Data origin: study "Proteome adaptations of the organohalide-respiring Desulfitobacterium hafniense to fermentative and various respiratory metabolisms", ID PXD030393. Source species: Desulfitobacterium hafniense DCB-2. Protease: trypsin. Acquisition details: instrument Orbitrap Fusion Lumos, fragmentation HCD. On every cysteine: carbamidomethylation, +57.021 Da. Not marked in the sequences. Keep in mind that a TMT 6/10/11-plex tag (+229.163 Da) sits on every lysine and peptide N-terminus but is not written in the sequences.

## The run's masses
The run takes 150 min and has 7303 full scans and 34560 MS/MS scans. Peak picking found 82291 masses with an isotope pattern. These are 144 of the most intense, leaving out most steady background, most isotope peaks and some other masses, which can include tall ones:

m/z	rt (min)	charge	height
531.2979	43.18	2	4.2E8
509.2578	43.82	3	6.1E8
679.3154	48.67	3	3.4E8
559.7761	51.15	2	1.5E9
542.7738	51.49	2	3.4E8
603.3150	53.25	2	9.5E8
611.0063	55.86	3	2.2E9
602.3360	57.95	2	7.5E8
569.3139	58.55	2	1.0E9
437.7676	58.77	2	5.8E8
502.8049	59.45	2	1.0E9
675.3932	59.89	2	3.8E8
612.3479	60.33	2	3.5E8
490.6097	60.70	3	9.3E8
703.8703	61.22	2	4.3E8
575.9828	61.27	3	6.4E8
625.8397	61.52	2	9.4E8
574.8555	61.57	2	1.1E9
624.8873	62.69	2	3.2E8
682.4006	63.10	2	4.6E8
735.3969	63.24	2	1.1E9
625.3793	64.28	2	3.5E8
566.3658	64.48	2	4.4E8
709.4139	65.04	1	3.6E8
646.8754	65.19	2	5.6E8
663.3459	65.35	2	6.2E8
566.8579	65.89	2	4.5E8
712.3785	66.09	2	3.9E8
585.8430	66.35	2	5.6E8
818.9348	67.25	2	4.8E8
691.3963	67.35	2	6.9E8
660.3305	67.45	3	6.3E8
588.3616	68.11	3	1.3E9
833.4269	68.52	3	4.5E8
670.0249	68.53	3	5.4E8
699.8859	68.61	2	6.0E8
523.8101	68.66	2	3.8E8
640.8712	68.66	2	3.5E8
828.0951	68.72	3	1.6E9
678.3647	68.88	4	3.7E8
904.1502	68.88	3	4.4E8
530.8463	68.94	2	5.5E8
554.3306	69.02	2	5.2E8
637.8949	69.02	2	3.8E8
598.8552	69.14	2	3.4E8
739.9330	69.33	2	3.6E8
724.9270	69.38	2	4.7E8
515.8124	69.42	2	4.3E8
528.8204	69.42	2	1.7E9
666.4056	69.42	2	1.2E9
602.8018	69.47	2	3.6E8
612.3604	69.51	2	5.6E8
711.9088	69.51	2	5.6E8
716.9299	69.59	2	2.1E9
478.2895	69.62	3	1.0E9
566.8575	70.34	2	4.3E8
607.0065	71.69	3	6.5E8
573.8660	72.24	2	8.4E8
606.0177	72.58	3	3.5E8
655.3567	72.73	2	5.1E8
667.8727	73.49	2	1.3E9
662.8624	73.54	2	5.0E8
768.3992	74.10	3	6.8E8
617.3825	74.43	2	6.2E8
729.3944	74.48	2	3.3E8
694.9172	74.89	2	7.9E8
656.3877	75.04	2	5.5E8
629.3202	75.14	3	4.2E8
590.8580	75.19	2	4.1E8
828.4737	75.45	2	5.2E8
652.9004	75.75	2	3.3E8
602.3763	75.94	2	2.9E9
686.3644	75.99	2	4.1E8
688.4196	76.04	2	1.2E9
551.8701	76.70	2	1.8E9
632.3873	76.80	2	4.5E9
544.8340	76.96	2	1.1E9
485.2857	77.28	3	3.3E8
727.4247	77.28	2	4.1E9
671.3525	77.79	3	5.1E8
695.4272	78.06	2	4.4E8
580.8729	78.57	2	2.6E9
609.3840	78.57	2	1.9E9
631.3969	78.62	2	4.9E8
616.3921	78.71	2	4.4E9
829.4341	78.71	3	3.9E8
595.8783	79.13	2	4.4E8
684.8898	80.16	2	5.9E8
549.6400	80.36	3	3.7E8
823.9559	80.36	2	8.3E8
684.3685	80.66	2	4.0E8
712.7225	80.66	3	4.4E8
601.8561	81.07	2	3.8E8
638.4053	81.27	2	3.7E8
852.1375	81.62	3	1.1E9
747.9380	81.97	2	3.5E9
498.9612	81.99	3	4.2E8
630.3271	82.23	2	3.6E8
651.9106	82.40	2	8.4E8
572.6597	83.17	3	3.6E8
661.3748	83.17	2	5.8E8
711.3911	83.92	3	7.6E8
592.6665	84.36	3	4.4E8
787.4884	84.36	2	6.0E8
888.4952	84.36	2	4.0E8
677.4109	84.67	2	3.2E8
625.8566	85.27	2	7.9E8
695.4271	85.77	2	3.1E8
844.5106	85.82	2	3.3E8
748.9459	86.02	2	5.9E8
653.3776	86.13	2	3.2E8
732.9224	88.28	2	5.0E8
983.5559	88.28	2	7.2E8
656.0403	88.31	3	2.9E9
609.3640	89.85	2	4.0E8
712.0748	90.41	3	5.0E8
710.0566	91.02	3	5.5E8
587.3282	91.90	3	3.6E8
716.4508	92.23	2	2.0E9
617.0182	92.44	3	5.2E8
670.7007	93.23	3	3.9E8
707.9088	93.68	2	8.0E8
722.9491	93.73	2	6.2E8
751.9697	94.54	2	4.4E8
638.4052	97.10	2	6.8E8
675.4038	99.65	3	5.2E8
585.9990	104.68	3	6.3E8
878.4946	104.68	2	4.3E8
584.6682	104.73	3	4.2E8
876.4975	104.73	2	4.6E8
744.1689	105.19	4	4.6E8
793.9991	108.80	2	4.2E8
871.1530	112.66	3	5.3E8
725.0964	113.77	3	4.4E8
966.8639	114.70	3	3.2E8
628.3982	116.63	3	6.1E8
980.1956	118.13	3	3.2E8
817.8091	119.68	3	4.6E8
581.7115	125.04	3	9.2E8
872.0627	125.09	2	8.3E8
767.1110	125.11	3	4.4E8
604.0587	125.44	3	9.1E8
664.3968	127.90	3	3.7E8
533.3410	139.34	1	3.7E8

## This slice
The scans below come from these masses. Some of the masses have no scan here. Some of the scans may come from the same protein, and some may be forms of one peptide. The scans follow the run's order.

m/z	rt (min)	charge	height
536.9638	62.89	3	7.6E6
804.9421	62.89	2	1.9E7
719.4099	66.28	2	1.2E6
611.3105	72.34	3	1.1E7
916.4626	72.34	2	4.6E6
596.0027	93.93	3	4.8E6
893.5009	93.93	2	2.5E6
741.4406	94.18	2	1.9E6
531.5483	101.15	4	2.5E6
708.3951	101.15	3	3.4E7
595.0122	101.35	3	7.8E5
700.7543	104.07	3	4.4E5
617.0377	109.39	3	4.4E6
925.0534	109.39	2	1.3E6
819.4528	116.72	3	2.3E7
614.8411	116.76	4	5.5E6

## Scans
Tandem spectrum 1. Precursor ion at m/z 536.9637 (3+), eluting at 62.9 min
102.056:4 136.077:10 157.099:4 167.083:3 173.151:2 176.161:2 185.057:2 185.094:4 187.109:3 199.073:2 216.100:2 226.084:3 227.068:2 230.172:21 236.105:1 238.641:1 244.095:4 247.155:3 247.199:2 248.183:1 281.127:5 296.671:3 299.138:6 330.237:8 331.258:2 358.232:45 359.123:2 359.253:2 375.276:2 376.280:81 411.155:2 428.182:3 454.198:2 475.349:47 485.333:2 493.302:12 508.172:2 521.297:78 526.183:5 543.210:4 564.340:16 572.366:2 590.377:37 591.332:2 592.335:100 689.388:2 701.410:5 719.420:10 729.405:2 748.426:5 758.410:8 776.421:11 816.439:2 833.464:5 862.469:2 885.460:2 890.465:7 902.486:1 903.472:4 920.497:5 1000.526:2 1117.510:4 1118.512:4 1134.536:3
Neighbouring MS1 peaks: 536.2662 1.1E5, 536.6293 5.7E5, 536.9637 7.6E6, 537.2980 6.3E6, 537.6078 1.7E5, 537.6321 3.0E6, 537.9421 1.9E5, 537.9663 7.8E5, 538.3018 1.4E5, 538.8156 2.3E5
Assigned peaks: 102.06 [imm(E)] | 136.08 [imm(Y)] | 157.10 [int PS-CO] | 167.08 [int PS-H2O] | 185.09 [int PS] | 216.10 [int NE-CO] | 226.08 [int NE-H2O] | 230.17 [cleaved tag] | 244.10 [int NE] | 281.13 [int PSN-H2O] | 299.14 [int PSN] | 330.24 [a1] | 358.23 [b1] | 359.12 [int NED] | 359.25 [y1-NH3] | 376.28 [y1] | 428.18 [int PSNE] | 475.35 [y2] | 493.30 [a2] | 521.30 [b2] | 543.21 [int PSNED] | 564.34 [a3] | 572.37 [y3-H2O] | 590.38 [y3] | 592.34 [b3] | 689.39 [b4] | 701.41 [y4-H2O] | 719.42 [y4] | 748.43 [a5] | 758.41 [b5-H2O] | 776.42 [b5] | 816.44 [y5-NH3] | 833.46 [y5] | 862.47 [a6] | 890.47 [b6] | 902.49 [y6-H2O] | 903.47 [y6-NH3] | 920.50 [y6] | 1000.53 [y7-NH3] | 1117.51 [b8-NH3] | 1118.51 [b8-NH3 isotope] | 1134.54 [b8]
Peptide: QYAPSNEDVK, probability 99%
Source protein: Abortive phage infection protein C-terminal domain-containing protein (Dhaf_2826, B8FXD1)

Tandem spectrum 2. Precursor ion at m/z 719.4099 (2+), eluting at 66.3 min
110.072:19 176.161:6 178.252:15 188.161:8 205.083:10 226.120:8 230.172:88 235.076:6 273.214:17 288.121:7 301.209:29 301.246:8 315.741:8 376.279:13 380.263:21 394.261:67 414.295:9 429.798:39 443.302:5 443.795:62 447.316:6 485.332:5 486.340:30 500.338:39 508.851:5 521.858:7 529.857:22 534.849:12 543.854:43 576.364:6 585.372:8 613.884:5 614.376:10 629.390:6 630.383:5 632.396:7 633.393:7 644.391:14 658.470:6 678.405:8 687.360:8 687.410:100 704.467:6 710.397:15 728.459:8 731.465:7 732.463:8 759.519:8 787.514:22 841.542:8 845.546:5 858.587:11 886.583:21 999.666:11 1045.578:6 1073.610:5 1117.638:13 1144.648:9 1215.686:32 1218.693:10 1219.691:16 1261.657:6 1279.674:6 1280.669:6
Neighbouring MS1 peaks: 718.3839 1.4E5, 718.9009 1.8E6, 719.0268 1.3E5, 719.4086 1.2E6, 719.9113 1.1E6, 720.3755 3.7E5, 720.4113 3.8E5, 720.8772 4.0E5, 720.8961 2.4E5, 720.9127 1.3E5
Assigned peaks: 205.08 [y2] | 230.17 [cleaved tag] | 273.21 [a1] | 288.12 [y3-CH4SO] | 301.21 [b1] | 443.80 [b4++] | 500.34 [b5++] | 534.85 [b6-H2O++] | 543.85 [b6++] | 658.47 [b2] | 687.41 [p-CH4SO++] | 759.52 [a3] | 787.51 [b3] | 858.59 [a4] | 886.58 [b4] | 999.67 [b5] | 1073.61 [y8-CH4SO]
Peptide: AKEVISM[Oxidation]GE, probability 99%
Source protein: Large ribosomal subunit protein bL32 (rpmF, Q24U37)

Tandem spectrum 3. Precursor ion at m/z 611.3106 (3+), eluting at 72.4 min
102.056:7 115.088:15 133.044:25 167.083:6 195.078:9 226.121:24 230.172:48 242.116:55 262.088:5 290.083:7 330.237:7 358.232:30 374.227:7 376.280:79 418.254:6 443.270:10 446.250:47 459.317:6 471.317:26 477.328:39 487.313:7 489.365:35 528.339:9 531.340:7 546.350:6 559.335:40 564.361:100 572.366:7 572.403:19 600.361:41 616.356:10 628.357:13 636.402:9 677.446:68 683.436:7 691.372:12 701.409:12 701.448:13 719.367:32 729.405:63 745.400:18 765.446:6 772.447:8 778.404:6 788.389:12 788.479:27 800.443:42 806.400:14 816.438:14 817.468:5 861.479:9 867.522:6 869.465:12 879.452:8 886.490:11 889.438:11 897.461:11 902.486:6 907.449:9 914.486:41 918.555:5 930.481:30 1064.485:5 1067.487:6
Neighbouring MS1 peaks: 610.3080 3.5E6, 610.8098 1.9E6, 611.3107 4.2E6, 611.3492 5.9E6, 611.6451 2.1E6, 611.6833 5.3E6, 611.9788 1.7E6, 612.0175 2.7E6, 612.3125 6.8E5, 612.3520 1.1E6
Assigned peaks: 102.06 [imm(E)] | 133.04 [imm(C(cam))] | 230.17 [cleaved tag] | 376.28 [y1] | 418.25 [a2] | 446.25 [b2] | 489.37 [y2] | 531.34 [a3] | 559.34 [b3] | 572.40 [y3-CH4SO] | 636.40 [y3] | 691.37 [a4] | 701.45 [y4-CH4SO] | 719.37 [b4] | 765.45 [y4] | 778.40 [a5] | 788.39 [b5-H2O] | 806.40 [b5] | 861.48 [y5-CH4SO] | 879.45 [a6] | 889.44 [b6-H2O] | 907.45 [b6] | 1067.49 [b7]
Peptide: SELCSTCEM[Oxidation]LK, probability 99%
Source protein: Transcriptional regulator, MerR family (Dhaf_4233, B8FUH0)

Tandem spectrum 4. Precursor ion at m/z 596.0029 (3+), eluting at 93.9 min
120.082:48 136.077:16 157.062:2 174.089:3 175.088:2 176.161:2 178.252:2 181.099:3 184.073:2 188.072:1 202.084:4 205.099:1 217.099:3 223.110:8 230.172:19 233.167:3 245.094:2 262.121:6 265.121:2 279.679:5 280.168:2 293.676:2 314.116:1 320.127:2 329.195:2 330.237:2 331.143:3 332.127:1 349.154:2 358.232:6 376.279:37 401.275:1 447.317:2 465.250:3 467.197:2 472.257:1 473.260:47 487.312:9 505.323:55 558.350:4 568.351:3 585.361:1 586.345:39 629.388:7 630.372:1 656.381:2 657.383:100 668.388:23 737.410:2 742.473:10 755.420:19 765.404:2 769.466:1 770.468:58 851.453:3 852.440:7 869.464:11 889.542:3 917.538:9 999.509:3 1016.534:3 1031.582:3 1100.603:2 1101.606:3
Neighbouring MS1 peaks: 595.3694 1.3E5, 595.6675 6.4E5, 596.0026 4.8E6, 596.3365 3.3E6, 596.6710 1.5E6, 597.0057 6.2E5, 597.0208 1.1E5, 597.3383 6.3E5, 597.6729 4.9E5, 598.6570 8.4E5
Assigned peaks: 120.08 [imm(F)] | 136.08 [imm(Y)] | 174.09 [int NS-CO] | 184.07 [int NS-H2O] | 202.08 [int NS] | 230.17 [cleaved tag] | 262.12 [int FN] | 330.24 [a1] | 331.14 [int FNS-H2O] | 349.15 [int FNS] | 358.23 [b1] | 376.28 [y1] | 473.26 [b2] | 487.31 [y2-H2O] | 505.32 [y2] | 558.35 [a3] | 586.35 [b3] | 629.39 [a4] | 657.38 [b4] | 668.39 [y3] | 737.41 [y4-H2O] | 742.47 [a5] | 755.42 [y4] | 770.47 [b5] | 851.45 [y5-H2O] | 852.44 [y5-NH3] | 869.46 [y5] | 889.54 [a6] | 917.54 [b6] | 999.51 [y6-NH3] | 1016.53 [y6] | 1031.58 [b7] | 1100.60 [b8-H2O] | 1101.61 [b8-H2O isotope]
Peptide: QDIALFNSYEK, probability 99%
Source protein: Abortive phage infection protein C-terminal domain-containing protein (Dhaf_2826, B8FXD1)

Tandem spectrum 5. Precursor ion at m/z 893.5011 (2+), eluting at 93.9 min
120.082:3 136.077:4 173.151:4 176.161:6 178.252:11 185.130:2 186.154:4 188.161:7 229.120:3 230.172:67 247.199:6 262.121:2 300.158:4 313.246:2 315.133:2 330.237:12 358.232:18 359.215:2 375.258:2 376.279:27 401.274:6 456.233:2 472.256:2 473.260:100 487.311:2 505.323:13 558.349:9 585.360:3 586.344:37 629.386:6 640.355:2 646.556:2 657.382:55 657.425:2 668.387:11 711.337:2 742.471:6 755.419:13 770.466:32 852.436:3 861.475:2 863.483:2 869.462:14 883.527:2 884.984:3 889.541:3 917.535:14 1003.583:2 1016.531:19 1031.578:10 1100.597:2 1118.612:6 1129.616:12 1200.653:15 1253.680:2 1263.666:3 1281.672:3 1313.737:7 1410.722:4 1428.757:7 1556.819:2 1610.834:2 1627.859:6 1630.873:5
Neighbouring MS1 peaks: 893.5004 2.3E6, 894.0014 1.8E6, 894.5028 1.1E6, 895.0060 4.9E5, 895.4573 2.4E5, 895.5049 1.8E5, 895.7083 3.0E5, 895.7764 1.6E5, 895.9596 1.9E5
Same neutral mass as scan 4, in a different charge state and at about the same time. Recurring here: that scan's b6, b7, y1, y2, y3, y4, y5 and y6.
Assigned peaks: 120.08 [imm(F)] | 136.08 [imm(Y)] | 185.13 [int IA] | 229.12 [int DI] | 230.17 [cleaved tag] | 262.12 [int FN] | 300.16 [int DIA] | 330.24 [a1] | 358.23 [b1] | 376.28 [y1] | 456.23 [b2-NH3] | 473.26 [b2] | 487.31 [y2-H2O] | 505.32 [y2] | 558.35 [a3] | 586.34 [b3] | 629.39 [a4] | 640.36 [b4-NH3] | 657.38 [b4] | 668.39 [y3] | 742.47 [a5] | 755.42 [y4] | 770.47 [b5] | 852.44 [y5-NH3] | 869.46 [y5] | 884.98 [p-NH3++] | 889.54 [a6] | 917.54 [b6] | 1003.58 [a7] | 1016.53 [y6] | 1031.58 [b7] | 1100.60 [b8-H2O] | 1118.61 [b8] | 1129.62 [y7] | 1200.65 [y8] | 1253.68 [a9] | 1263.67 [b9-H2O] | 1281.67 [b9] | 1313.74 [y9] | 1410.72 [b10] | 1428.76 [y10]
Peptide: QDIALFNSYEK, probability 99%
Source protein: Abortive phage infection protein C-terminal domain-containing protein (Dhaf_2826, B8FXD1)

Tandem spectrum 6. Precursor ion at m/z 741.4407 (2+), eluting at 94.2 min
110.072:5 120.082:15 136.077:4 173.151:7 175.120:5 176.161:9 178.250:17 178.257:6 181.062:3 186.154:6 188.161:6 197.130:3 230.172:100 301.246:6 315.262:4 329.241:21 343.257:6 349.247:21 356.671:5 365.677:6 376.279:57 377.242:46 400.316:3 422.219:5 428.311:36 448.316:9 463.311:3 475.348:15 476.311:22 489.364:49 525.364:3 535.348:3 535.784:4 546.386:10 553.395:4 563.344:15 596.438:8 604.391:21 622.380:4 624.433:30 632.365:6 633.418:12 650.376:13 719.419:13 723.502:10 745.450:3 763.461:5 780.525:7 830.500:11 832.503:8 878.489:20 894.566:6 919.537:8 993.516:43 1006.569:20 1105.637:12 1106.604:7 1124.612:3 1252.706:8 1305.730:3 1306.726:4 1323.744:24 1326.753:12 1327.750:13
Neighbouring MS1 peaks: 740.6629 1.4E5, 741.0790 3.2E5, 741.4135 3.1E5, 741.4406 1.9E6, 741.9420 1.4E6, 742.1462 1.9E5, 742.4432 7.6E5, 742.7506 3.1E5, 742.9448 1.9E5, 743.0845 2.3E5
Assigned peaks: 120.08 [imm(F)] | 230.17 [cleaved tag] | 349.25 [a1] | 376.28 [y1] | 377.24 [b1] | 448.32 [a2] | 476.31 [b2] | 489.36 [y2] | 535.35 [a3] | 563.34 [b3] | 604.39 [y3] | 622.38 [a4] | 632.37 [b4-H2O] | 650.38 [b4] | 719.42 [y4] | 745.45 [b5-H2O] | 763.46 [b5] | 832.50 [y5] | 878.49 [b6] | 919.54 [y6] | 993.52 [b7] | 1006.57 [y7] | 1105.64 [y8] | 1106.60 [b8]
Peptide: FVSSIDDIK, probability 99%
Source protein: Abortive phage infection protein C-terminal domain-containing protein (Dhaf_2826, B8FXD1)

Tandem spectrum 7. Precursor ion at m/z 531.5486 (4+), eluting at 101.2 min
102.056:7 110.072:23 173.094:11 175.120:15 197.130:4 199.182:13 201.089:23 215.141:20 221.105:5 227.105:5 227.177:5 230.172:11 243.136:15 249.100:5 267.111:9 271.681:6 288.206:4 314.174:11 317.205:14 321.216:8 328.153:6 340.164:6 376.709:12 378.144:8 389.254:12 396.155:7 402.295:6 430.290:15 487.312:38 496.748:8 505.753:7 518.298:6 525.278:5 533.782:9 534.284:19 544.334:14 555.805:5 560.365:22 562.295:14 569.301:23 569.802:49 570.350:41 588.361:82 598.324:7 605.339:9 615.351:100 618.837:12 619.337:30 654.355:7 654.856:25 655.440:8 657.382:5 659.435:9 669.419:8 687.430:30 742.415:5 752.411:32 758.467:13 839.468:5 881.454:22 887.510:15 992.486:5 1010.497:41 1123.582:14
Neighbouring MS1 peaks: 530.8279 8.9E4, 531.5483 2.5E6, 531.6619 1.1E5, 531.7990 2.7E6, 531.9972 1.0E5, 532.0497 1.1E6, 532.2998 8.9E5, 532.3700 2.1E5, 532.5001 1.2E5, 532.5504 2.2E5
Assigned peaks: 102.06 [imm(E)] | 110.07 [imm(H)] | 173.09 [int AE-CO] | 175.12 [y1] | 197.13 [int TL-H2O] | 199.18 [int LI-CO] | 201.09 [int AE] | 215.14 [int TL] | 227.11 [int PE] | 227.18 [int LI] | 230.17 [cleaved tag] | 243.14 [int EL] | 249.10 [int EH-H2O] | 267.11 [int EH] | 288.21 [y2] | 314.17 [int AEL] | 317.21 [b1] | 328.15 [int PET] | 376.71 [y6++] | 378.14 [int EEH-H2O] | 389.25 [y3] | 396.16 [int EEH] | 402.30 [a2] | 430.29 [b2] | 487.31 [b3] | 496.75 [y8-H2O++] | 505.75 [y8++] | 518.30 [y4] | 560.37 [a4] | 562.30 [y9++] | 570.35 [b4-H2O] | 588.36 [b4] | 598.32 [y5-NH3] | 615.35 [y5] | 618.84 [y10++] | 659.44 [a5] | 669.42 [b5-H2O] | 687.43 [b5] | 752.41 [y6] | 758.47 [b6] | 881.45 [y7] | 887.51 [b7] | 992.49 [y8-H2O] | 1010.50 [y8] | 1123.58 [y9]
Peptide: SIGTVAELIEEHPETLR, probability 99%
Source protein: Transcriptional regulator, MerR family (Dhaf_4233, B8FUH0)

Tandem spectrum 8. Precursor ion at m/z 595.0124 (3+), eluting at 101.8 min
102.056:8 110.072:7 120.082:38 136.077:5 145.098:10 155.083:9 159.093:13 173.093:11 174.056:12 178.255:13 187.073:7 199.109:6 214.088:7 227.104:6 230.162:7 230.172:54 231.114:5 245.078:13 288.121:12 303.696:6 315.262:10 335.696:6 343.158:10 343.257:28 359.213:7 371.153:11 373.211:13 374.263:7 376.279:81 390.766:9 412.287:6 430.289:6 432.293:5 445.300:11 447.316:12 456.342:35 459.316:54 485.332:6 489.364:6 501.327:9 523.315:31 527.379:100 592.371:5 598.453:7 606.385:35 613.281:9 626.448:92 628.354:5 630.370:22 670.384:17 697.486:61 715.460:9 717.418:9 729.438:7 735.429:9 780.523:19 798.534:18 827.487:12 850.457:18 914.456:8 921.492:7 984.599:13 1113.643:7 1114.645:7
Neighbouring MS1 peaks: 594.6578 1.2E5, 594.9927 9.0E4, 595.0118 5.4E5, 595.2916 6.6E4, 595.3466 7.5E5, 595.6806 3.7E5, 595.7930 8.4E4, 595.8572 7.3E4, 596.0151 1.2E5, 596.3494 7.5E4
Assigned peaks: 102.06 [imm(E)] | 120.08 [imm(F)] | 145.10 [int AT-CO] | 155.08 [int AT-H2O] | 173.09 [int AT] | 187.07 [int AD] | 230.17 [cleaved tag] | 245.08 [int DE] | 288.12 [int TAD] | 303.70 [y3-CH4SO++] | 315.26 [a1] | 335.70 [y3++] | 343.26 [b1] | 376.28 [y1] | 456.34 [b2] | 459.32 [y2-CH4SO] | 523.32 [y2] | 527.38 [b3] | 598.45 [a4] | 606.39 [y3-CH4SO] | 626.45 [b4] | 670.38 [y3] | 697.49 [b5] | 735.43 [y4-CH4SO] | 780.52 [b6-H2O] | 798.53 [b6] | 850.46 [y5-CH4SO] | 914.46 [y5] | 921.49 [y6-CH4SO] | 984.60 [b8] | 1113.64 [b9] | 1114.65 [b9 isotope]
Peptide: LIAVATADEFM[Oxidation]K, probability 99%
Source protein: Abortive phage infection protein C-terminal domain-containing protein (Dhaf_2826, B8FXD1)

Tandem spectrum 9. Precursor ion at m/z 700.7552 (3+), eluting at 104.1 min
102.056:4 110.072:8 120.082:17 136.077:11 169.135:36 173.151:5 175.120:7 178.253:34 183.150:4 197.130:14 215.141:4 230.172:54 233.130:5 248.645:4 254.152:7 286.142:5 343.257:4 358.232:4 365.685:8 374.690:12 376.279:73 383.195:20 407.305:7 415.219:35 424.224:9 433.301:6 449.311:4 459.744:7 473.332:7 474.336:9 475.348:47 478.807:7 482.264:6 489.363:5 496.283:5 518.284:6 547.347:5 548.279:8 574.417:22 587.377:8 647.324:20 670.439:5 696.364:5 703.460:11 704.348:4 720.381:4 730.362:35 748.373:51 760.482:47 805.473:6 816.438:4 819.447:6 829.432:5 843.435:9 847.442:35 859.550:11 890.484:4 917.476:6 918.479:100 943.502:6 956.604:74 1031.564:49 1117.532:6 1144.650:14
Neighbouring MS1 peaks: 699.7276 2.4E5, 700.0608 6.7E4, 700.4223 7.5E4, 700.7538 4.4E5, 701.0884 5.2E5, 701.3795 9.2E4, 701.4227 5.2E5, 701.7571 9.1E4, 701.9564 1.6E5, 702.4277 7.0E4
Assigned peaks: 102.06 [imm(E)] | 169.14 [int PV-CO] | 197.13 [int PV] | 230.17 [cleaved tag] | 254.15 [int PVG] | 286.14 [int VGQ[Deamidated]] | 376.28 [y1] | 383.20 [int PVGQ[Deamidated]] | 475.35 [y2] | 478.81 [y7++] | 482.26 [int PVGQ[Deamidated]V] | 518.28 [b3] | 574.42 [y3] | 647.32 [b4] | 703.46 [y4] | 720.38 [a5] | 730.36 [b5-H2O] | 748.37 [b5] | 760.48 [y5] | 819.45 [a6] | 829.43 [b6-H2O] | 847.44 [b6] | 859.55 [y6] | 890.48 [a7] | 918.48 [b7] | 956.60 [y7] | 1031.56 [b8] | 1144.65 [b9]
Peptide: SNSETVALLPVGQ[Deamidated]VVK, probability 99%
Source protein: Abortive phage infection protein C-terminal domain-containing protein (Dhaf_2826, B8FXD1)

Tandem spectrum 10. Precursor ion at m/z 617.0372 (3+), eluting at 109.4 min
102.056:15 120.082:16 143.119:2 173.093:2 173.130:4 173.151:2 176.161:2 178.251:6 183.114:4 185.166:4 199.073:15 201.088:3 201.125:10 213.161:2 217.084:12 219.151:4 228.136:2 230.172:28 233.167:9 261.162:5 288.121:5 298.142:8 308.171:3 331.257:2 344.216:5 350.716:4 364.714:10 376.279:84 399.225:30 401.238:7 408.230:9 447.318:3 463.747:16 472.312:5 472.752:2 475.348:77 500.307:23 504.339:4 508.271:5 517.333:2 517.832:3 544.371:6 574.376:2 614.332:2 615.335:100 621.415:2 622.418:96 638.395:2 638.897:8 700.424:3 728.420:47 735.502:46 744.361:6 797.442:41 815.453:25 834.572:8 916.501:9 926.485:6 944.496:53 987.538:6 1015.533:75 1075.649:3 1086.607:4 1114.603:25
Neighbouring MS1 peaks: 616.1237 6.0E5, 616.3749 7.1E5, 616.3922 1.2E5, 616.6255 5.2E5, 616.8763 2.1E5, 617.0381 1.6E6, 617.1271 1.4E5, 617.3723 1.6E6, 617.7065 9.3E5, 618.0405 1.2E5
Assigned peaks: 102.06 [imm(E)] | 120.08 [imm(F)] | 173.09 [int EA-CO] | 173.13 [int IS-CO] | 183.11 [int IS-H2O] | 185.17 [int VI-CO] | 199.07 [int SE-H2O] | 201.09 [int EA] | 201.13 [int IS] | 213.16 [int VI] | 217.08 [int SE] | 230.17 [cleaved tag] | 233.17 [int IF-CO] | 261.16 [int IF] | 288.12 [int SEA] | 344.22 [b1] | 376.28 [y1] | 401.24 [b2] | 472.31 [a3] | 475.35 [y2] | 500.31 [b3] | 517.83 [y7++] | 615.34 [b4] | 622.42 [y3] | 700.42 [a5] | 728.42 [b5] | 735.50 [y4] | 797.44 [b6-H2O] | 815.45 [b6] | 834.57 [y5] | 916.50 [a7] | 926.49 [b7-H2O] | 944.50 [b7] | 987.54 [a8] | 1015.53 [b8] | 1086.61 [a9] | 1114.60 [b9]
Peptide: NGVDISEAVIFVK, probability 99%
Source protein: Abortive phage infection protein C-terminal domain-containing protein (Dhaf_2826, B8FXD1)

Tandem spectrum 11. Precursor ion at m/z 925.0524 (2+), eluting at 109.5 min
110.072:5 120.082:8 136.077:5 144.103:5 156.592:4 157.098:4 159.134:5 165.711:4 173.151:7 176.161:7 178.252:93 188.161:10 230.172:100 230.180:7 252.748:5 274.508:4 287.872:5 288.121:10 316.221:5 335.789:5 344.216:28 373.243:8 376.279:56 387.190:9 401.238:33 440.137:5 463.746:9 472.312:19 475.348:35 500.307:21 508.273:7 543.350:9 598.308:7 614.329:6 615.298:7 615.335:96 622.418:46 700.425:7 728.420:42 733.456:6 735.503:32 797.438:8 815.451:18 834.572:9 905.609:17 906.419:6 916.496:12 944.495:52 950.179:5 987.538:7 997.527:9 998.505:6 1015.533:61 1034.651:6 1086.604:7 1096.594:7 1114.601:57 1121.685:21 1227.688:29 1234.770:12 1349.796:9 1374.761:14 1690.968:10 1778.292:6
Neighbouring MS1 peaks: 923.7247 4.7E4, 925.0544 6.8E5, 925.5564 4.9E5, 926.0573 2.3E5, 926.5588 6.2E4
Same neutral mass as scan 10, in a different charge state and at about the same time. Recurring here: scan 10's b7, b8, b9, y1, y2, y3, y4 and y5.
Assigned peaks: 120.08 [imm(F)] | 157.10 [int GV] | 230.17 [cleaved tag] | 288.12 [int SEA] | 316.22 [a1] | 344.22 [b1] | 373.24 [a2] | 376.28 [y1] | 387.19 [int SEAV] | 401.24 [b2] | 472.31 [a3] | 475.35 [y2] | 500.31 [b3] | 598.31 [b4-NH3] | 615.34 [b4] | 622.42 [y3] | 700.43 [a5] | 728.42 [b5] | 735.50 [y4] | 797.44 [b6-H2O] | 815.45 [b6] | 834.57 [y5] | 905.61 [y6] | 916.50 [a7] | 944.50 [b7] | 987.54 [a8] | 997.53 [b8-H2O] | 998.51 [b8-NH3] | 1015.53 [b8] | 1034.65 [y7] | 1086.60 [a9] | 1096.59 [b9-H2O] | 1114.60 [b9] | 1121.69 [y8] | 1227.69 [b10] | 1234.77 [y9] | 1349.80 [y10] | 1374.76 [b11]
Peptide: NGVDISEAVIFVK, probability 99%
Source protein: Abortive phage infection protein C-terminal domain-containing protein (Dhaf_2826, B8FXD1)

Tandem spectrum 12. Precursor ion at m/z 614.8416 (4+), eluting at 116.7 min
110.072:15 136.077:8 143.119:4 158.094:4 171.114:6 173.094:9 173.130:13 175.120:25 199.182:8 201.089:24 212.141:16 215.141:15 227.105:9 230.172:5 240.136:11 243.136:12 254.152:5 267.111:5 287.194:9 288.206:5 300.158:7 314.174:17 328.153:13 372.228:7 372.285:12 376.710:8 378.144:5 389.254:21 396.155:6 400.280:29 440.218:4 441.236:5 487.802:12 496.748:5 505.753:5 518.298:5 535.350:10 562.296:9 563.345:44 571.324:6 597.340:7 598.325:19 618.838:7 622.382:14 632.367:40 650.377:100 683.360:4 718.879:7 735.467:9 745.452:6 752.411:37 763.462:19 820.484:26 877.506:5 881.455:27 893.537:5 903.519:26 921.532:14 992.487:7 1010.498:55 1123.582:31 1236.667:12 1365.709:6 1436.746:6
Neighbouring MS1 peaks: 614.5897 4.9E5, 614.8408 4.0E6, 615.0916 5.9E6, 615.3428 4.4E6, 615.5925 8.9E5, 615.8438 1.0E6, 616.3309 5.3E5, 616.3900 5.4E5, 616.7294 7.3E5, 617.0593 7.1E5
Compared with scan 7, the neutral mass is about 333.17 Da heavier. The peaks in common include that scan's y6, y6++, y7, y8, y8++, y9, y9++ and y10++. Moved by the same mass: scan 7's b1 to 650.38 (b4 here), b2 to 763.46 (b5 here), b3 to 820.48 (b6 here), b4 to 921.53 (b7 here).
Assigned peaks: 110.07 [imm(H)] | 136.08 [imm(Y)] | 143.12 [int IG-CO] | 158.09 [y1-NH3] | 171.11 [int IG] | 173.09 [int AE-CO] | 175.12 [y1] | 201.09 [int AE] | 215.14 [int TL] | 227.11 [int PE] | 230.17 [cleaved tag] | 243.14 [int EL] | 267.11 [int EH] | 287.19 [b1] | 288.21 [y2] | 300.16 [int VAE] | 314.17 [int AEL] | 328.15 [int PET] | 372.23 [y3-NH3] | 372.29 [a2] | 376.71 [y6++] | 378.14 [int EEH-H2O] | 389.25 [y3] | 396.16 [int EEH] | 400.28 [b2] | 441.24 [y7++] | 496.75 [y8-H2O++] | 505.75 [y8++] | 518.30 [y4] | 535.35 [a3] | 562.30 [y9++] | 563.35 [b3] | 597.34 [y5-H2O] | 598.33 [y5-NH3] | 618.84 [y10++] | 622.38 [a4] | 632.37 [b4-H2O] | 650.38 [b4] | 683.36 [y11++] | 718.88 [y12++] | 735.47 [a5] | 745.45 [b5-H2O] | 752.41 [y6] | 763.46 [b5] | 820.48 [b6] | 881.46 [y7] | 893.54 [a7] | 903.52 [b7-H2O] | 921.53 [b7] | 992.49 [y8-H2O] | 1010.50 [y8] | 1123.58 [y9] | 1236.67 [y10] | 1365.71 [y11] | 1436.75 [y12]
Peptide: GLYSIGTVAELIEEHPETLR, probability 99%
Source protein: Transcriptional regulator, MerR family (Dhaf_4233, B8FUH0)

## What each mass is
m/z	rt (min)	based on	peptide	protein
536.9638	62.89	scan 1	QYAPSNEDVK	Abortive phage infection protein C-terminal domain-containing protein (B8FXD1)
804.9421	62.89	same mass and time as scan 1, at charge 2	QYAPSNEDVK	Abortive phage infection protein C-terminal domain-containing protein (B8FXD1)
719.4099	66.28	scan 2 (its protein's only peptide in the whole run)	AKEVISM[Oxidation]GE	rpmF (rests on one peptide)
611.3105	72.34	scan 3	SELCSTCEM[Oxidation]LK	Transcriptional regulator, MerR family (B8FUH0)
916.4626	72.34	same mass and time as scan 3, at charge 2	SELCSTCEM[Oxidation]LK	Transcriptional regulator, MerR family (B8FUH0)
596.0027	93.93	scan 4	QDIALFNSYEK	Abortive phage infection protein C-terminal domain-containing protein (B8FXD1)
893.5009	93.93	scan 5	QDIALFNSYEK	Abortive phage infection protein C-terminal domain-containing protein (B8FXD1)
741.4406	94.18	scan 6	FVSSIDDIK	Abortive phage infection protein C-terminal domain-containing protein (B8FXD1)
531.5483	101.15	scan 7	SIGTVAELIEEHPETLR	Transcriptional regulator, MerR family (B8FUH0)
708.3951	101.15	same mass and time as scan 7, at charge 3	SIGTVAELIEEHPETLR	Transcriptional regulator, MerR family (B8FUH0)
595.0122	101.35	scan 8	LIAVATADEFM[Oxidation]K	Abortive phage infection protein C-terminal domain-containing protein (B8FXD1)
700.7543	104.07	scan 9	SNSETVALLPVGQ[Deamidated]VVK	Abortive phage infection protein C-terminal domain-containing protein (B8FXD1)
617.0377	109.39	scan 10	NGVDISEAVIFVK	Abortive phage infection protein C-terminal domain-containing protein (B8FXD1)
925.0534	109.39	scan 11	NGVDISEAVIFVK	Abortive phage infection protein C-terminal domain-containing protein (B8FXD1)
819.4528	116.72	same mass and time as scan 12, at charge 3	GLYSIGTVAELIEEHPETLR	Transcriptional regulator, MerR family (B8FUH0)
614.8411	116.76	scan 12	GLYSIGTVAELIEEHPETLR	Transcriptional regulator, MerR family (B8FUH0)

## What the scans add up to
- Scans 1, 4, 5, 6, 8, 9, 10 and 11: 6 peptides of Abortive phage infection protein C-terminal domain-containing protein (Dhaf_2826, B8FXD1). These scans cover residues 76-84, 128-137, 186-196, 240-251, 337-349 and 581-596 of its 659 residues.
- Scans 3, 7 and 12: 3 peptides of Transcriptional regulator, MerR family (Dhaf_4233, B8FUH0). These scans cover residues 7-26 and 118-128 of its 137 residues.